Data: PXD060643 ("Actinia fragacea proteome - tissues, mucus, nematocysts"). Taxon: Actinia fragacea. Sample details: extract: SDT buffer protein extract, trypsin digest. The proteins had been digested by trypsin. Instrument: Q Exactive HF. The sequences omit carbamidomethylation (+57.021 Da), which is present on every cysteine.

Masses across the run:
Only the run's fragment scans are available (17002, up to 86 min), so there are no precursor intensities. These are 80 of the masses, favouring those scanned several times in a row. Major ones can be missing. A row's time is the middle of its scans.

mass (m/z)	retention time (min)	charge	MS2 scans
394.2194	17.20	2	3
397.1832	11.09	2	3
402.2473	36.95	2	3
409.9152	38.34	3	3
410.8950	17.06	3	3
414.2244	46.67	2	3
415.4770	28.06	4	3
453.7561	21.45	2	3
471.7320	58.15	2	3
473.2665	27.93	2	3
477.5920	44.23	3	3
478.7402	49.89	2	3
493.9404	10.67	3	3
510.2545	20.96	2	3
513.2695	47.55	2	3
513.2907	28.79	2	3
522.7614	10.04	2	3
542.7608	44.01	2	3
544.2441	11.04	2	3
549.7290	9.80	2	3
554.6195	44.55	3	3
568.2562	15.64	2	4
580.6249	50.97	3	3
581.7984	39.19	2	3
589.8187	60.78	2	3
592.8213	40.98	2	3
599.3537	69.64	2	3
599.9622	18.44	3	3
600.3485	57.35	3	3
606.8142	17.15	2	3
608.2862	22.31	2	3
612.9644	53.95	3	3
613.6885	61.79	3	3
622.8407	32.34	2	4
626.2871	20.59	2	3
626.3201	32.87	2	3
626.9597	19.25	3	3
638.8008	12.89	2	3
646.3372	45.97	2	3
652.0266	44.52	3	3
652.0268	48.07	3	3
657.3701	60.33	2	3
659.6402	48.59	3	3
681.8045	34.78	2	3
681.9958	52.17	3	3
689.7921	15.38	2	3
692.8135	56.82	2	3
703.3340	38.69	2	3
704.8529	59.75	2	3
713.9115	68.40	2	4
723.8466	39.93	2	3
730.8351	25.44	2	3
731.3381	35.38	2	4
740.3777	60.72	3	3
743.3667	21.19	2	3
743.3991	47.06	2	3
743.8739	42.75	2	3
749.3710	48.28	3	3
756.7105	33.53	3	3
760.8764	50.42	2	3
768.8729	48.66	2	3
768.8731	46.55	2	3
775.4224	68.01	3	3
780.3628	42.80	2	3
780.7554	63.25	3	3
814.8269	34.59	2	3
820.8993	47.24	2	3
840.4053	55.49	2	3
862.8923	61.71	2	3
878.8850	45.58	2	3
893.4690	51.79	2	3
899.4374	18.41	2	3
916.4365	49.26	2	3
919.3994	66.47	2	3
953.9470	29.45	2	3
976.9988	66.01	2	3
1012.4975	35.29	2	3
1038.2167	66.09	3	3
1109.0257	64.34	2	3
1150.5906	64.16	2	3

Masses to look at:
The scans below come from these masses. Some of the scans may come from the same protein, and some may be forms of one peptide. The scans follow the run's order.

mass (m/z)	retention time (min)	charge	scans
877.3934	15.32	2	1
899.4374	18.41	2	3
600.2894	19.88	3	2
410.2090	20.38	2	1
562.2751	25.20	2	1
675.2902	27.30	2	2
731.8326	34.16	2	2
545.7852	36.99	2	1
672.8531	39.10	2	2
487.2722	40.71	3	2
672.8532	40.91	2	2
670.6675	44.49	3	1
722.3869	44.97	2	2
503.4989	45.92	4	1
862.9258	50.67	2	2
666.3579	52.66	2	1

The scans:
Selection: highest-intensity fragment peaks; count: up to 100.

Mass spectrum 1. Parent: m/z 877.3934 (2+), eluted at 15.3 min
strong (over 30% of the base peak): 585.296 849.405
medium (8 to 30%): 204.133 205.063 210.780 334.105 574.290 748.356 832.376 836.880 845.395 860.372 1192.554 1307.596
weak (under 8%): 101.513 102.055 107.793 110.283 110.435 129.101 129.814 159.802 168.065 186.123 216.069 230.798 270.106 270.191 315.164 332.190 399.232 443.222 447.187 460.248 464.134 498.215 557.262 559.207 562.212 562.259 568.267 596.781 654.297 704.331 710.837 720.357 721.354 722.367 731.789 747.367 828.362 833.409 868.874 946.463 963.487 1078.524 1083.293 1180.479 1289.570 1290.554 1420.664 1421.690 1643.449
Best candidate: M[Oxidation]GEIDNDNKFNQQGK, probability 99%
What each peak is:
102.055 → imm E
129.101 → y1-H2O
186.123 → y2-H2O
204.133 → y2
205.063 → b2
270.106 → b3-CH4SO
315.164 → y3-NH3
332.190 → y3
334.105 → b3
443.222 → y4-NH3
447.187 → b4
460.248 → y4
498.215 → b5-CH4SO
557.262 → y5-NH3
562.212 → b5
574.290 → y5
596.781 → y10++
654.297 → y11++
704.331 → y6-NH3
710.837 → y12++
721.354 → y6
868.874 → prec-NH3++
946.463 → y8-NH3
963.487 → y8
1078.524 → y9
1180.479 → b10
1192.554 → y10
1289.570 → y11-H2O
1290.554 → y11-NH3
1307.596 → y11
1420.664 → y12

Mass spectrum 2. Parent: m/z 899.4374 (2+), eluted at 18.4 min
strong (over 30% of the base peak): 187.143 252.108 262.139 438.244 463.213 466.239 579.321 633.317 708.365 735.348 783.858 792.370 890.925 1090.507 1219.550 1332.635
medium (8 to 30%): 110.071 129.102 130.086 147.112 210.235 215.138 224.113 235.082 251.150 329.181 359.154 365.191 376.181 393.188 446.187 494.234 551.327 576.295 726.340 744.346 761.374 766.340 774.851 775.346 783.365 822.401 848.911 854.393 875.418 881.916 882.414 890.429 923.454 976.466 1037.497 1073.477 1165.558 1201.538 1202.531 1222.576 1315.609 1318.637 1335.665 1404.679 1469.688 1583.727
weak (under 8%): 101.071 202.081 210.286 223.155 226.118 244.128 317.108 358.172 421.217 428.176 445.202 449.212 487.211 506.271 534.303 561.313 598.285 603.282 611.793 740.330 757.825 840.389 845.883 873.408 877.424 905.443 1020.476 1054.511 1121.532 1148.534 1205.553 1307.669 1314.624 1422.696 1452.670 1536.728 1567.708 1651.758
Best candidate: TINHLENTNQGLSNDK, probability 99%
What each peak is:
101.071 → imm Q
110.071 → imm H
129.102 → y1-H2O
130.086 → y1-NH3
147.112 → y1
187.143 → a2
202.081 → int SN
215.138 → b2
223.155 → int HL-CO
224.113 → int NH-CO
244.128 → y2-H2O
251.150 → int HL
252.108 → int NH
262.139 → y2
317.108 → int SND
329.181 → b3
358.172 → y3-H2O
359.154 → y3-NH3
365.191 → int INH
376.181 → y3
438.244 → a4
445.202 → y4-H2O
446.187 → y4-NH3
449.212 → b4-NH3
463.213 → y4
466.239 → b4
494.234 → int NHLE
551.327 → a5
561.313 → b5-H2O
576.295 → y5
579.321 → b5
603.282 → b11-NH3++
611.793 → b11++
633.317 → y6
708.365 → b6
726.340 → y13-H2O++
735.348 → y13++
744.346 → y7-NH3
761.374 → y7
783.365 → y14-H2O++
783.858 → y14-NH3++
792.370 → y14++
822.401 → b7
848.911 → y15++
875.418 → y8
890.429 → prec-H2O++
890.925 → prec-NH3++
905.443 → b8-H2O
923.454 → b8
976.466 → y9
1020.476 → b9-NH3
1037.497 → b9
1073.477 → y10-NH3
1090.507 → y10
1148.534 → b10-NH3
1165.558 → b10
1201.538 → y11-H2O
1202.531 → y11-NH3
1205.553 → b11-NH3
1219.550 → y11
1222.576 → b11
1307.669 → a12
1314.624 → y12-H2O
1315.609 → y12-NH3
1318.637 → b12-NH3
1332.635 → y12
1335.665 → b12
1404.679 → b13-H2O
1422.696 → b13
1452.670 → y13-NH3
1469.688 → y13
1536.728 → b14
1583.727 → y14
1651.758 → b15

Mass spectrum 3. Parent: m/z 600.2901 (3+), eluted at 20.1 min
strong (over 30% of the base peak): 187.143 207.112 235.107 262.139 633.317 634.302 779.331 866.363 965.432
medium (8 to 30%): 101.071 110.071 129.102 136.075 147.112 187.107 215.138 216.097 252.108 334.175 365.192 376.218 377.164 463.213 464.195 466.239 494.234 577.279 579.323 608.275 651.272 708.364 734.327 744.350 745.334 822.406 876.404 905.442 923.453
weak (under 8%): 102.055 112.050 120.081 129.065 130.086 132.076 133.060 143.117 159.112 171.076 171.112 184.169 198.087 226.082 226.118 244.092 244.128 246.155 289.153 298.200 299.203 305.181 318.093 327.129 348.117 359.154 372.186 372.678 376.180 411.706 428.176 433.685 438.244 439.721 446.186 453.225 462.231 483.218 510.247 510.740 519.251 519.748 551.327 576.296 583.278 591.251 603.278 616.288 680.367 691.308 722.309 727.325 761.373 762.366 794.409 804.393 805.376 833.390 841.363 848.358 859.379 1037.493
Relative to scan 2, the neutral mass is about 0.99 Da heavier. Shared peaks include scan 2's b4, b5, b6, b7, b8, b9, y1 and y2. Moved by the same mass: scan 2's y3 to 377.164, y4 to 464.195, y5 to 577.279, y6 to 634.302, y7 to 762.366.
Best candidate: TINHLENTNQGLSN[Deamidated]DK, probability 95%
What each peak is:
101.071 → imm Q
102.055 → imm E
110.071 → imm H
129.102 → y1-H2O
130.086 → y1-NH3
147.112 → y1
187.143 → a2
215.138 → b2
244.128 → y2-H2O
262.139 → y2
318.093 → int SN[Deamidated]D
359.154 → y3-H2O
365.192 → int INH
372.678 → y7-H2O++
377.164 → y3
411.706 → b7++
438.244 → a4
446.186 → y4-H2O
453.225 → b8-H2O++
462.231 → b8++
464.195 → y4
466.239 → b4
494.234 → int NHLE
510.247 → b9-H2O++
510.740 → b9-NH3++
519.251 → b9++
519.748 → b9++ iso1
551.327 → a5
577.279 → y5
579.323 → b5
583.278 → b10++
603.278 → b11-NH3++
616.288 → y6-H2O
634.302 → y6
680.367 → a6
708.364 → b6
727.325 → y13-NH3++
744.350 → y7-H2O
745.334 → y7-NH3
762.366 → y7
794.409 → a7
804.393 → b7-H2O
805.376 → b7-NH3
822.406 → b7
859.379 → y8-NH3
876.404 → y8
905.442 → b8-H2O
923.453 → b8
1037.493 → b9

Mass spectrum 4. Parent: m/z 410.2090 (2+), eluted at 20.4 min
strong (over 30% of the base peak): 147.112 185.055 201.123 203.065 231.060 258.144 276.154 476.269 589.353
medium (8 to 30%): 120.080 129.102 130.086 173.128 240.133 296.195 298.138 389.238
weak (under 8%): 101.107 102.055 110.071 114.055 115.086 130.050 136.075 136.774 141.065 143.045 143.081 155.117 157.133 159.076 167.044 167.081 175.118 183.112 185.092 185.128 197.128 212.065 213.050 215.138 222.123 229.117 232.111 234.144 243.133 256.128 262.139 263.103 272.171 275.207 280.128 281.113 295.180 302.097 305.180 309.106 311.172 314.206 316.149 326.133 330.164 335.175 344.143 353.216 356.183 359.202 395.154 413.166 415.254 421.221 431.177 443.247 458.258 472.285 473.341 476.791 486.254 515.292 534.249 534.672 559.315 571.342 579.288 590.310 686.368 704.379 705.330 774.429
Best candidate: DDISIEK, probability 99%
What each peak is:
101.107 → imm K
102.055 → imm E
129.102 → y1-H2O
130.086 → y1-NH3
147.112 → y1
173.128 → int IS-CO
183.112 → int IS-H2O
201.123 → int IS
203.065 → a2
213.050 → b2-H2O
215.138 → int IE-CO
229.117 → int DI
231.060 → b2
243.133 → int IE
258.144 → y2-H2O
276.154 → y2
295.180 → y5++
296.195 → int ISI-H2O
314.206 → int ISI
316.149 → a3
326.133 → b3-H2O
330.164 → int SIE
344.143 → b3
389.238 → y3
413.166 → b4-H2O
431.177 → b4
443.247 → int ISIE
458.258 → y4-H2O
476.269 → y4
571.342 → y5-H2O
589.353 → y5
686.368 → y6-H2O
704.379 → y6

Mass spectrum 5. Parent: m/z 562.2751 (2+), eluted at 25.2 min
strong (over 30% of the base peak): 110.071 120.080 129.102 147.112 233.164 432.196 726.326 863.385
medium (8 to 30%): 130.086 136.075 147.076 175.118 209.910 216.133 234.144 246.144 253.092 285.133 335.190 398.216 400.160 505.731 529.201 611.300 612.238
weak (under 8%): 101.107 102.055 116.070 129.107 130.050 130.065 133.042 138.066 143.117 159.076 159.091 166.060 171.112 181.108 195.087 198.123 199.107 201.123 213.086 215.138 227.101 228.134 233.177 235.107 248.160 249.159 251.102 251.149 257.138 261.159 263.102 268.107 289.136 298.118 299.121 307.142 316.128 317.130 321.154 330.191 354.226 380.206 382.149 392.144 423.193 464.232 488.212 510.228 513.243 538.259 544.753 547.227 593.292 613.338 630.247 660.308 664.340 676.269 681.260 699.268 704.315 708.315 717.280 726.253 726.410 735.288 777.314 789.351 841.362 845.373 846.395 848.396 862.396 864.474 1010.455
Best candidate: LFHDFETSK, probability 99%
What each peak is:
101.107 → imm K
102.055 → imm E
110.071 → imm H
120.080 → imm F
129.102 → y1-H2O
130.086 → y1-NH3
147.112 → y1
216.133 → y2-H2O
233.164 → a2
234.144 → y2
235.107 → int DF-CO
253.092 → int HD
257.138 → int FH-CO
261.159 → b2
263.102 → int DF
285.133 → int FH
335.190 → y3
380.206 → b3-H2O
392.144 → int DFE
398.216 → b3
400.160 → int FHD
423.193 → y7-H2O++
432.196 → y7++
464.232 → y4
505.731 → y8++
513.243 → b4
529.201 → int HDFE
547.227 → int FHDF
593.292 → y5-H2O
611.300 → y5
660.308 → b5
708.315 → y6-H2O
726.326 → y6
789.351 → b6
845.373 → y7-H2O
863.385 → y7
1010.455 → y8

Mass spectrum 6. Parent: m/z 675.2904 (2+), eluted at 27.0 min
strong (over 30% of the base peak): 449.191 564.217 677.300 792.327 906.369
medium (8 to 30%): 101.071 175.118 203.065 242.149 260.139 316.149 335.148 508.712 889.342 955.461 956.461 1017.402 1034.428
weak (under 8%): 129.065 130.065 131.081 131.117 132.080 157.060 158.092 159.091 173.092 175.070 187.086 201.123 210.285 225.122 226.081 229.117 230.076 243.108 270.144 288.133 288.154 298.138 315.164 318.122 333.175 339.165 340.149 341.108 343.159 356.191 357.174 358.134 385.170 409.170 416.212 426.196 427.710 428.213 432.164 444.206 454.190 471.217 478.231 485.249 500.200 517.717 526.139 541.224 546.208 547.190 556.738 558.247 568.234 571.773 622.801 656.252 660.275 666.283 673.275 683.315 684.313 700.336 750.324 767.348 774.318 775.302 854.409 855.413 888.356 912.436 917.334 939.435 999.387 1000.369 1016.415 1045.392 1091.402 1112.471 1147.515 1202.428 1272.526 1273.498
Best candidate: SDLQNDLDNCR, probability 99%
What each peak is:
101.071 → imm Q
158.092 → y1-NH3
175.070 → a2
175.118 → y1
201.123 → int DL-CO
203.065 → b2
229.117 → int DL
230.076 → int ND
242.149 → int LQ
243.108 → int QN
288.154 → a3
298.138 → b3-H2O
316.149 → b3
318.122 → y2-NH3
335.148 → y2
343.159 → int NDL
356.191 → int LQN
357.174 → int DLQ
358.134 → int QND
416.212 → a4
426.196 → b4-H2O
432.164 → y3-NH3
444.206 → b4
449.191 → y3
471.217 → int DLQN
508.712 → y8-H2O++
517.717 → y8++
541.224 → b5-NH3
546.208 → y4-H2O
547.190 → y4-NH3
558.247 → b5
564.217 → y4
656.252 → b6-NH3
660.275 → y5-NH3
666.283 → prec-H2O++
673.275 → b6
677.300 → y5
774.318 → y6-H2O
775.302 → y6-NH3
792.327 → y6
888.356 → y7-H2O
889.342 → y7-NH3
906.369 → y7
1016.415 → y8-H2O
1017.402 → y8-NH3
1034.428 → y8
1147.515 → y9

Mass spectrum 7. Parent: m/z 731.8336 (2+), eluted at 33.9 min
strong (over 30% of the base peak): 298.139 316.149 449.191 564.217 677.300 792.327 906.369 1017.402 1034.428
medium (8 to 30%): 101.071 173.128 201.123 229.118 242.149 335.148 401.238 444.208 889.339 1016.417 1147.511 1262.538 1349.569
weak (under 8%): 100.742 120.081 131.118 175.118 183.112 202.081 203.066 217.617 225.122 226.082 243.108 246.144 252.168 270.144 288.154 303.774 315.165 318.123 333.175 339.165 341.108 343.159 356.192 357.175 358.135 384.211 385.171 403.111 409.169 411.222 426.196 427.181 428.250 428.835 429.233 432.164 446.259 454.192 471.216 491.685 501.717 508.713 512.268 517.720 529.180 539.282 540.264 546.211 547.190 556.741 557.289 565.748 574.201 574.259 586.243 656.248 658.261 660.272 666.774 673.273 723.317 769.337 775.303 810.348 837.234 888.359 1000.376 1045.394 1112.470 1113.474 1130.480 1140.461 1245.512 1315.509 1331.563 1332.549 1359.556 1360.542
Relative to scan 6, the neutral mass is about 113.09 Da heavier. Recurring here: that scan's y3, y4, y5, y6, y7, y8, y8++ and y9. Moved by the same mass: that scan's b2 to 316.149 (b3 here), b3 to 429.233 (b4 here), b4 to 557.289 (b5 here).
Best candidate: ISDLQNDLDNCR, probability 99%
What each peak is:
101.071 → imm Q
173.128 → a2
175.118 → y1
183.112 → b2-H2O
201.123 → b2
203.066 → int SD
229.118 → int DL
242.149 → int LQ
243.108 → int QN
288.154 → a3
298.139 → b3-H2O
316.149 → b3
318.123 → y2-NH3
335.148 → y2
343.159 → int NDL
356.192 → int LQN
357.175 → int DLQ
358.135 → int QND
401.238 → a4
411.222 → b4-H2O
429.233 → b4
432.164 → y3-NH3
444.208 → int SDLQ
449.191 → y3
471.216 → int DLQN
508.713 → y8-H2O++
517.720 → y8++
539.282 → b5-H2O
540.264 → b5-NH3
546.211 → y4-H2O
547.190 → y4-NH3
557.289 → b5
564.217 → y4
565.748 → y9-NH3++
574.259 → y9++
660.272 → y5-NH3
666.774 → y11-NH3++
677.300 → y5
723.317 → prec-NH3++
769.337 → b7-NH3
775.303 → y6-NH3
792.327 → y6
888.359 → y7-H2O
889.339 → y7-NH3
906.369 → y7
1016.417 → y8-H2O
1017.402 → y8-NH3
1034.428 → y8
1130.480 → y9-NH3
1147.511 → y9
1245.512 → y10-NH3
1262.538 → y10
1331.563 → y11-H2O
1332.549 → y11-NH3
1349.569 → y11

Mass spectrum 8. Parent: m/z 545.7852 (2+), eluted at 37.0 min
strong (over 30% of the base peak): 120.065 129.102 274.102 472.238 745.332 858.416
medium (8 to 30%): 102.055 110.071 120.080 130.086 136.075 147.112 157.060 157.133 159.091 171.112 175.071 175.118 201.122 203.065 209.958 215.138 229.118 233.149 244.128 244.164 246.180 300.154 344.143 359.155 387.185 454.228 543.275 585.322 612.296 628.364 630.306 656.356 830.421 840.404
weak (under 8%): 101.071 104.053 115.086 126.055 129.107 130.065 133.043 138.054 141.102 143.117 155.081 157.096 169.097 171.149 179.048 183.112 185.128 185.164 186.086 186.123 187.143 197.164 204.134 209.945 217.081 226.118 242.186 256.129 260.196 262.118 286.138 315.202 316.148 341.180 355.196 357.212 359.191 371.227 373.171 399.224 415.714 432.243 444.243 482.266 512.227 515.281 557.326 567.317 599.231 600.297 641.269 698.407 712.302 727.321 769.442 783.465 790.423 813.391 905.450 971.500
Best candidate: SDALKDDIIT, probability 99%
What each peak is:
102.055 → y1-H2O
120.065 → y1
157.133 → int AL-CO
175.071 → a2
185.128 → int AL
201.122 → int DI-CO
203.065 → b2
215.138 → y2-H2O
229.118 → int DI
233.149 → y2
242.186 → int LK
244.128 → int KD
274.102 → b3
300.154 → int DAL
344.143 → int DDI
357.212 → int LKD
359.155 → int KDD
359.191 → a4
373.171 → b7++
387.185 → b4
472.238 → int LKDD
515.281 → b5
612.296 → b6-H2O
630.306 → b6
727.321 → b7-H2O
745.332 → b7
830.421 → a8
840.404 → b8-H2O
858.416 → b8
971.500 → b9

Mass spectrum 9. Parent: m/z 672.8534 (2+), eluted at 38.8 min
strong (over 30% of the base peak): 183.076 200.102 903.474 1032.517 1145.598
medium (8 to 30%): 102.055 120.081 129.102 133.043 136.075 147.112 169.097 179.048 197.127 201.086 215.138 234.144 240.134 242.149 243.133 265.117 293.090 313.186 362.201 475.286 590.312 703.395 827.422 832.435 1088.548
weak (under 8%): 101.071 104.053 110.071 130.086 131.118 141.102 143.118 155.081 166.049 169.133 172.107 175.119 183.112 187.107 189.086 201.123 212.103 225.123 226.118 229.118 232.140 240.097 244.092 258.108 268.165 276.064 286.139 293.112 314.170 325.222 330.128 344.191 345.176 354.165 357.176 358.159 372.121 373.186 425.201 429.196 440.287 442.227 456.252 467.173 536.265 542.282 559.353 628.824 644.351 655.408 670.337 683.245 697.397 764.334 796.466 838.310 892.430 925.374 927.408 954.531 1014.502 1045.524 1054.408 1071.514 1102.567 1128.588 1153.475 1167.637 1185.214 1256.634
Best candidate: AQLEAEIDIQSK, probability 99%
What each peak is:
101.071 → imm Q
102.055 → imm E
129.102 → y1-H2O
130.086 → y1-NH3
147.112 → y1
172.107 → a2
183.076 → b2-NH3
200.102 → b2
201.086 → int EA
201.123 → int ID-CO
215.138 → int LE-CO
225.123 → int LE-H2O
229.118 → int ID
234.144 → y2
242.149 → int QL
243.133 → int LE
313.186 → b3
314.170 → int LEA
330.128 → int EAE
344.191 → y3-H2O
345.176 → y3-NH3
357.176 → int DIQ
358.159 → int EID
362.201 → y3
425.201 → b4-NH3
429.196 → int AEID
442.227 → b4
475.286 → y4
590.312 → y5
628.824 → y11-NH3++
703.395 → y6
832.435 → y7
903.474 → y8
1014.502 → y9-H2O
1032.517 → y9
1145.598 → y10
1256.634 → y11-NH3

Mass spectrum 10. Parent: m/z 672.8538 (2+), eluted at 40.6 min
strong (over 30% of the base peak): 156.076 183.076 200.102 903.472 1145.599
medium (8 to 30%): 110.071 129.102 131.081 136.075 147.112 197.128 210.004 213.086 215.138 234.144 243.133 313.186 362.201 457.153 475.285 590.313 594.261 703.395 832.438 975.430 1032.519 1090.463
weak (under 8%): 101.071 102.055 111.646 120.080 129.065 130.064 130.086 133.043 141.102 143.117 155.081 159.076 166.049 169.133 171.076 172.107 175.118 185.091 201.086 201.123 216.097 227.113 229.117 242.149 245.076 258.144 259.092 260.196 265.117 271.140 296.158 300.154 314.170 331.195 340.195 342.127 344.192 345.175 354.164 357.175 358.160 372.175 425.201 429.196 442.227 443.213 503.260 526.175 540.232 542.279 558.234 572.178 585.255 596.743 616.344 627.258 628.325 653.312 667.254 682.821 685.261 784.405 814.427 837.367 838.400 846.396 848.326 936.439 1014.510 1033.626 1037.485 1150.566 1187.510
The same precursor as scan 9, but 2 min later. The peaks in common include scan 9's y3, y4, y5, y6, y7, y8, y9 and y10.
Best candidate: AQLEAEIDIQSK, probability 99%
What each peak is:
101.071 → imm Q
102.055 → imm E
129.102 → y1-H2O
130.086 → y1-NH3
147.112 → y1
172.107 → a2
183.076 → b2-NH3
200.102 → b2
201.086 → int EA
201.123 → int ID-CO
215.138 → int LE-CO
216.097 → int QS
229.117 → int ID
234.144 → y2
242.149 → int QL
243.133 → int LE
296.158 → b3-NH3
313.186 → b3
314.170 → int LEA
344.192 → y3-H2O
345.175 → y3-NH3
357.175 → int DIQ
358.160 → int EID
362.201 → y3
425.201 → b4-NH3
429.196 → int AEID
442.227 → b4
443.213 → int LEAE
475.285 → y4
590.313 → y5
628.325 → y11-H2O++
703.395 → y6
814.427 → y7-H2O
832.438 → y7
903.472 → y8
1014.510 → y9-H2O
1032.519 → y9
1145.599 → y10

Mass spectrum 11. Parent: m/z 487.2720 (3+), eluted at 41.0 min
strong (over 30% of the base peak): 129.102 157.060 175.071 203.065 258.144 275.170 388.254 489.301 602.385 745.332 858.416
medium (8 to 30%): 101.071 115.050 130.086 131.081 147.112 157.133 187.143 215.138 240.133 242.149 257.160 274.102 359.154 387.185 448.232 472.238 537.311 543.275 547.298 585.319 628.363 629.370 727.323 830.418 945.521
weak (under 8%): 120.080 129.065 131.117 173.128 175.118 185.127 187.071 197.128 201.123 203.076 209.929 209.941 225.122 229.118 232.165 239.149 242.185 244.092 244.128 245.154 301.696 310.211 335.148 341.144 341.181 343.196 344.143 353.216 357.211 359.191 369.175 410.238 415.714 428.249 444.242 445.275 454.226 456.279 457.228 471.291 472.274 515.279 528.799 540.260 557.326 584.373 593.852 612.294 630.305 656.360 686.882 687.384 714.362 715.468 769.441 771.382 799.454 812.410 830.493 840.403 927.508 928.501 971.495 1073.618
Compared with scan 8, the neutral mass is about 369.24 Da heavier. The peaks in common include that scan's b2, b3, b4, b5, b6, b7, b8 and b9. Shifted by that mass: scan 8's y1 to 489.301 (y4 here), y2 to 602.385 (y5 here).
Best candidate: SDALKDDIITLQK, probability 99%
What each peak is:
101.071 → imm Q
129.102 → y1-H2O
130.086 → y1-NH3
147.112 → y1
157.133 → int AL-CO
175.071 → a2
185.127 → int AL
187.071 → int DA
187.143 → int IT-CO
197.128 → int IT-H2O
201.123 → int DI-CO
203.065 → b2
215.138 → int IT
229.118 → int DI
242.149 → int LQ
242.185 → int LK
244.128 → int KD
245.154 → y4++
257.160 → y2-H2O
258.144 → b5++
274.102 → b3
275.170 → y2
301.696 → y5++
343.196 → int TLQ
344.143 → int DDI
357.211 → int LKD
359.154 → int KDD
359.191 → a4
369.175 → b4-H2O
387.185 → b4
388.254 → y3
428.249 → int DALK
456.279 → int ITLQ
457.228 → int DDII
471.291 → y4-H2O
472.238 → int LKDD
472.274 → y4-NH3
489.301 → y4
515.279 → b5
528.799 → y9-NH3++
537.311 → y9++
584.373 → y5-H2O
593.852 → y10++
602.385 → y5
612.294 → b6-H2O
629.370 → y11++
630.305 → b6
686.882 → y12++
687.384 → y12++ iso1
715.468 → y6
727.323 → b7-H2O
745.332 → b7
830.418 → a8
830.493 → y7
840.403 → b8-H2O
858.416 → b8
927.508 → y8-H2O
928.501 → y8-NH3
945.521 → y8
971.495 → b9
1073.618 → y9

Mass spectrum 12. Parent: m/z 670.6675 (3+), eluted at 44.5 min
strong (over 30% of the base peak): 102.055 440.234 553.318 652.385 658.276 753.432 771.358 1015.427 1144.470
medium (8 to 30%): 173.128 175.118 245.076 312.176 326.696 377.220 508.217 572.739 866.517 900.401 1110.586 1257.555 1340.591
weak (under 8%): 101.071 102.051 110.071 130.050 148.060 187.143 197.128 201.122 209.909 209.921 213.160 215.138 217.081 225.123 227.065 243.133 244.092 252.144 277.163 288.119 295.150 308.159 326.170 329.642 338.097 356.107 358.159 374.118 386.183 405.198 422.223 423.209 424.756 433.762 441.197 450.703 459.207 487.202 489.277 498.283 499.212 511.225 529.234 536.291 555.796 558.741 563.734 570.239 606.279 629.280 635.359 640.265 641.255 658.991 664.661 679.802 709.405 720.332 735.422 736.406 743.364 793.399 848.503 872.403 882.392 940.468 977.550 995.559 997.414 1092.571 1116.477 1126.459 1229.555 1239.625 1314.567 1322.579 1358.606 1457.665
Best candidate: ERNEELEDELTVLQHR, probability 99%
What each peak is:
101.071 → imm Q
102.055 → a1
110.071 → imm H
173.128 → int TV-CO
175.118 → y1
187.143 → int LT-CO
197.128 → int LT-H2O
201.122 → int TV
213.160 → int VL
215.138 → int LT
217.081 → int ED-CO
225.123 → int EL-H2O
227.065 → int ED-H2O
243.133 → int EL
244.092 → int NE
245.076 → int ED
277.163 → y4++
295.150 → y2-NH3
312.176 → y2
326.696 → y5++
329.642 → b5++
356.107 → int EDE-H2O
358.159 → int LED
374.118 → int EDE
377.220 → y6++
386.183 → b6++
422.223 → y3-H2O
423.209 → y3-NH3
424.756 → y7-H2O++
433.762 → y7++
440.234 → y3
450.703 → b7++
459.207 → int DELT
487.202 → int ELED
489.277 → y8-H2O++
498.283 → y8++
499.212 → b8-H2O++
508.217 → b8++
511.225 → b4-H2O
529.234 → b4
536.291 → y4-NH3
553.318 → y4
555.796 → y9++
563.734 → b9-H2O++
572.739 → b9++
629.280 → b10++
635.359 → y5-NH3
640.265 → b5-H2O
641.255 → b5-NH3
652.385 → y5
658.276 → b5
664.661 → prec-H2O+++
679.802 → b11++
720.332 → b12-H2O++
735.422 → y6-H2O
736.406 → y6-NH3
743.364 → a6
753.432 → y6
771.358 → b6
848.503 → y7-H2O
866.517 → y7
872.403 → a7
882.392 → b7-H2O
900.401 → b7
977.550 → y8-H2O
995.559 → y8
997.414 → b8-H2O
1015.427 → b8
1092.571 → y9-H2O
1110.586 → y9
1116.477 → a9
1126.459 → b9-H2O
1144.470 → b9
1229.555 → a10
1239.625 → y10
1257.555 → b10
1340.591 → b11-H2O
1358.606 → b11
1457.665 → b12

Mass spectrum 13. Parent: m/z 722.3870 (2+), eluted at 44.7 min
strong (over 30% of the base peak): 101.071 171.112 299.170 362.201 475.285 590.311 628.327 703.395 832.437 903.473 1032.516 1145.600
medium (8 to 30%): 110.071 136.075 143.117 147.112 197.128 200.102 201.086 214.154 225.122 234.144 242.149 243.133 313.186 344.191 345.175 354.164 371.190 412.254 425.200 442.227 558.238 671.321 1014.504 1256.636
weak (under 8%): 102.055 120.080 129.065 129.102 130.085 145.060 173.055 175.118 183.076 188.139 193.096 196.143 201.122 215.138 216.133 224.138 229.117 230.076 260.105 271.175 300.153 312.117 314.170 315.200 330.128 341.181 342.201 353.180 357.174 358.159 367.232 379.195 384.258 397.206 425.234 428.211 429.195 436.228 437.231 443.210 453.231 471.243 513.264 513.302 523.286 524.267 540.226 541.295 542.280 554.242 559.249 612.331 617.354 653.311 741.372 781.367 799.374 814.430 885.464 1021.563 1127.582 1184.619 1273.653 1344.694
Relative to scan 10, the neutral mass is about 99.07 Da heavier. The peaks in common include scan 10's y3, y4, y5, y6, y7, y8, y9 and y10. Shifted by that mass: that scan's b2 to 299.170 (b3 here), b3 to 412.254 (b4 here), b4 to 541.295 (b5 here).
Best candidate: VAQLEAEIDIQSK, probability 99%
What each peak is:
101.071 → imm Q
102.055 → imm E
129.102 → y1-H2O
130.085 → y1-NH3
143.117 → a2
147.112 → y1
171.112 → b2
183.076 → int EA-H2O
200.102 → int AQ
201.086 → int EA
201.122 → int ID-CO
214.154 → int QL-CO
215.138 → int LE-CO
216.133 → y2-H2O
225.122 → int LE-H2O
229.117 → int ID
234.144 → y2
242.149 → int QL
243.133 → int LE
271.175 → a3
299.170 → b3
312.117 → int EAE-H2O
313.186 → int AQL
314.170 → int LEA
330.128 → int EAE
342.201 → int IDI
344.191 → y3-H2O
345.175 → y3-NH3
353.180 → int QLE-H2O
357.174 → int DIQ
358.159 → int EID
362.201 → y3
371.190 → int QLE
384.258 → a4
412.254 → b4
429.195 → int AEID
442.227 → int AQLE
443.210 → int LEAE
471.243 → int EIDI
475.285 → y4
513.302 → a5
523.286 → b5-H2O
524.267 → b5-NH3
541.295 → b5
590.311 → y5
612.331 → b6
628.327 → y11-H2O++
703.395 → y6
741.372 → b7
814.430 → y7-H2O
832.437 → y7
885.464 → y8-H2O
903.473 → y8
1014.504 → y9-H2O
1032.516 → y9
1127.582 → y10-H2O
1145.600 → y10
1256.636 → y11-NH3
1273.653 → y11
1344.694 → y12

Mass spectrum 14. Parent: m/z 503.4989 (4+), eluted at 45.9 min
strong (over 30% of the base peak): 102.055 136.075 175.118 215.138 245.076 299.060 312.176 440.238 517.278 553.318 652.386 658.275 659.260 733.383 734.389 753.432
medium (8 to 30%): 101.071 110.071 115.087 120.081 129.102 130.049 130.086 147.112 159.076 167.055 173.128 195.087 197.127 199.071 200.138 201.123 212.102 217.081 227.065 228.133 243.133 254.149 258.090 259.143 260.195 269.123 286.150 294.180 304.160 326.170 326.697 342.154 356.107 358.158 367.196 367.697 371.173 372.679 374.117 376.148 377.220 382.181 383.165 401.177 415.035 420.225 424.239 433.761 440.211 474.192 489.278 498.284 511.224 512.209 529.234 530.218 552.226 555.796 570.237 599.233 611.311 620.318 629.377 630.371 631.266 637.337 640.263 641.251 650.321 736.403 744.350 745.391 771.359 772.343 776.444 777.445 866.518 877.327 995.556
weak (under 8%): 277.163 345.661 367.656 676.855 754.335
Against scan 12, the neutral mass is about 0.99 Da heavier. Recurring here: scan 12's y5++, y6, y6++, y7, y7++, y8, y8++ and y9++. Moved by the same mass: scan 12's b4 to 530.218, b5 to 659.260, b6 to 772.343.
Best candidate: ERN[Deamidated]EELEDELTVLQHR, probability 95%
What each peak is:
101.071 → imm Q
102.055 → a1
110.071 → imm H
173.128 → int TV-CO
175.118 → y1
197.127 → int LT-H2O
201.123 → int TV
215.138 → int LT
217.081 → int N[Deamidated]E-CO
227.065 → int N[Deamidated]E-H2O
243.133 → int EL
245.076 → int N[Deamidated]E
269.123 → b2-NH3
277.163 → y4++
286.150 → b2
312.176 → y2
326.697 → y5++
356.107 → int N[Deamidated]EE-H2O
358.158 → int LED
374.117 → int N[Deamidated]EE
377.220 → y6++
383.165 → b3-H2O
401.177 → b3
433.761 → y7++
440.238 → y3
489.278 → y8-H2O++
498.284 → y8++
512.209 → b4-H2O
530.218 → b4
553.318 → y4
555.796 → y9++
611.311 → y10-H2O++
620.318 → y10++
631.266 → a5
641.251 → b5-H2O
652.386 → y5
659.260 → b5
676.855 → y11++
736.403 → y6-NH3
744.350 → a6
753.432 → y6
754.335 → b6-H2O
772.343 → b6
866.518 → y7
995.556 → y8

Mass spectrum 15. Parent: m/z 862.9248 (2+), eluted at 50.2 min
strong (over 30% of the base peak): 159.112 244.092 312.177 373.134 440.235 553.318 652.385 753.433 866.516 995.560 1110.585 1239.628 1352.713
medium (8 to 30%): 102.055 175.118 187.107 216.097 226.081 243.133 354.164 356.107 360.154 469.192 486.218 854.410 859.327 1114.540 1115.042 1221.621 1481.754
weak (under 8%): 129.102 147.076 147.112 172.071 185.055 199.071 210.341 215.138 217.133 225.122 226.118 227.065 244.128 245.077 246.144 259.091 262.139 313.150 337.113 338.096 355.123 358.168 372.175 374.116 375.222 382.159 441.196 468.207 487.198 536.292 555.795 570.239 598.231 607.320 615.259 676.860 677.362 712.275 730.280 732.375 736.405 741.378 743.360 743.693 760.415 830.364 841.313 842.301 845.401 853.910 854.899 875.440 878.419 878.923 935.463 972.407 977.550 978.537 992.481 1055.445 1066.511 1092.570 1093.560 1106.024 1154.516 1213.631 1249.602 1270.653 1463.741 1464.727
Relative to scan 12, this peptide measures about 285.15 Da lighter. Recurring here: that scan's y4, y5, y6, y7, y8, y9, y9++ and y10. Shifted by that mass: that scan's b4 to 244.092 (b2 here), b5 to 373.134 (b3 here), b6 to 486.218 (b4 here), b7 to 615.259 (b5 here), b8 to 730.280 (b6 here).
Best candidate: NEELEDELTVLQHR, probability 99%
What each peak is:
102.055 → imm E
175.118 → y1
215.138 → int LT
216.097 → a2
225.122 → int EL-H2O
226.081 → b2-H2O
227.065 → b2-NH3
243.133 → int EL
244.092 → b2
245.077 → int ED
259.091 → int EE
312.177 → y2
354.164 → int EEL-H2O
355.123 → b3-H2O
356.107 → b3-NH3
372.175 → int EEL
373.134 → b3
374.116 → int EDE
440.235 → y3
468.207 → b4-H2O
469.192 → b4-NH3
486.218 → b4
487.198 → int ELED
536.292 → y4-NH3
553.318 → y4
555.795 → y9++
598.231 → b5-NH3
615.259 → b5
652.385 → y5
676.860 → y11++
677.362 → y11++ iso1
712.275 → b6-H2O
730.280 → b6
732.375 → y12-H2O++
736.405 → y6-NH3
741.378 → y12++
753.433 → y6
841.313 → b7-H2O
842.301 → b7-NH3
853.910 → prec-H2O++
854.410 → prec-NH3++
859.327 → b7
866.516 → y7
972.407 → b8
977.550 → y8-H2O
978.537 → y8-NH3
995.560 → y8
1055.445 → b9-H2O
1092.570 → y9-H2O
1093.560 → y9-NH3
1110.585 → y9
1154.516 → b10-H2O
1221.621 → y10-H2O
1239.628 → y10
1352.713 → y11
1463.741 → y12-H2O
1464.727 → y12-NH3
1481.754 → y12

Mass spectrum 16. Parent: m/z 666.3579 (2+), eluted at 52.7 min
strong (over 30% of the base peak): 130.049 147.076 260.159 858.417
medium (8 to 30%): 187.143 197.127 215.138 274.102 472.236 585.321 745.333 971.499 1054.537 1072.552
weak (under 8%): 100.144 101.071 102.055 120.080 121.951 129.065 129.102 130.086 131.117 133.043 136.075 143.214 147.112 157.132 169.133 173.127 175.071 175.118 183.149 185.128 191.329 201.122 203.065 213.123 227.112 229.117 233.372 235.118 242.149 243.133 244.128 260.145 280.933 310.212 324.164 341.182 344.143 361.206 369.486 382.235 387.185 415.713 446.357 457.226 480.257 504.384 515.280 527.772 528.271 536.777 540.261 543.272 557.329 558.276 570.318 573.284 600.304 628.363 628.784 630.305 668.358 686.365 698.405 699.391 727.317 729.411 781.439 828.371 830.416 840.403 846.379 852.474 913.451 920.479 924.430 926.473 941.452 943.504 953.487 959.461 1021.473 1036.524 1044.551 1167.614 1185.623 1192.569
Relative to scan 11, this peptide measures about 128.09 Da lighter. The peaks in common include scan 11's b2, b3, b4, b5, b6, b7, b8 and b9. Moved by the same mass: scan 11's y2 to 147.076 (y1 here), y3 to 260.159 (y2 here), y4 to 361.206 (y3 here).
Best candidate: SDALKDDIITLQ, probability 99%
What each peak is:
101.071 → imm Q
129.065 → y1-H2O
130.049 → y1-NH3
147.076 → y1
157.132 → int AL-CO
175.071 → a2
185.128 → int AL
187.143 → int IT-CO
197.127 → int IT-H2O
201.122 → int DI-CO
203.065 → b2
215.138 → int IT
229.117 → int DI
242.149 → y2-H2O
243.133 → y2-NH3
244.128 → int KD
260.159 → y2
274.102 → b3
344.143 → int DDI
361.206 → y3
387.185 → b4
457.226 → int DDII
472.236 → int LKDD
515.280 → b5
527.772 → b10-H2O++
528.271 → b10-H2O++ iso1
536.777 → b10++
630.305 → b6
727.317 → b7-H2O
745.333 → b7
830.416 → a8
840.403 → b8-H2O
858.417 → b8
943.504 → a9
953.487 → b9-H2O
971.499 → b9
1044.551 → a10
1054.537 → b10-H2O
1072.552 → b10
1167.614 → b11-H2O
1185.623 → b11

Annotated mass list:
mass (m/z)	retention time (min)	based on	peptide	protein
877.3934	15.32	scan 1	M[Oxidation]GEIDNDNKFNQQGK	Major antigen-like (A0A6P8ILG1)
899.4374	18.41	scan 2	TINHLENTNQGLSNDK	Major antigen-like (A0A6P8ILG1)
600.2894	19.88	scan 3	TINHLENTNQGLSN[Deamidated]DK	Major antigen-like (A0A6P8ILG1)
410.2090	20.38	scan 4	DDISIEK	Major antigen-like (A0A6P8ILG1)
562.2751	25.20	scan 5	LFHDFETSK	Major antigen-like (A0A6P8ILG1)
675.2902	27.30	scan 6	SDLQNDLDNCR	Major antigen-like (A0A6P8ILG1)
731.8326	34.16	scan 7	ISDLQNDLDNCR	Major antigen-like (A0A6P8ILG1)
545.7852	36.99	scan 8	SDALKDDIIT	Major antigen-like (A0A6P8ILG1)
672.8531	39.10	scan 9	AQLEAEIDIQSK	Major antigen-like (A0A6P8ILG1)
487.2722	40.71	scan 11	SDALKDDIITLQK	Major antigen-like (A0A6P8ILG1)
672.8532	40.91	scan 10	AQLEAEIDIQSK	Major antigen-like (A0A6P8ILG1)
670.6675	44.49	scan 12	ERNEELEDELTVLQHR	Major antigen-like (A0A6P8ILG1)
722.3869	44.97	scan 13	VAQLEAEIDIQSK	Major antigen-like (A0A6P8ILG1)
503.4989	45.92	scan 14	ERN[Deamidated]EELEDELTVLQHR	Major antigen-like (A0A6P8ILG1)
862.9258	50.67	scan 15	NEELEDELTVLQHR	Major antigen-like (A0A6P8ILG1)
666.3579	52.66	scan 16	SDALKDDIITLQ	Major antigen-like (A0A6P8ILG1)

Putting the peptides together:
- Scans 1, 2, 3, 4, 5, 6, 7, 8, 9, 10, 11, 12, 13, 14, 15 and 16: 13 peptides of Major antigen-like (LOC116302485, A0A6P8ILG1, Actinia tenebrosa). These scans cover residues 2441-2447, 2460-2475, 2478-2486, 2489-2500, 2517-2529, 2597-2609 and 2623-2653 of its 2835 residues.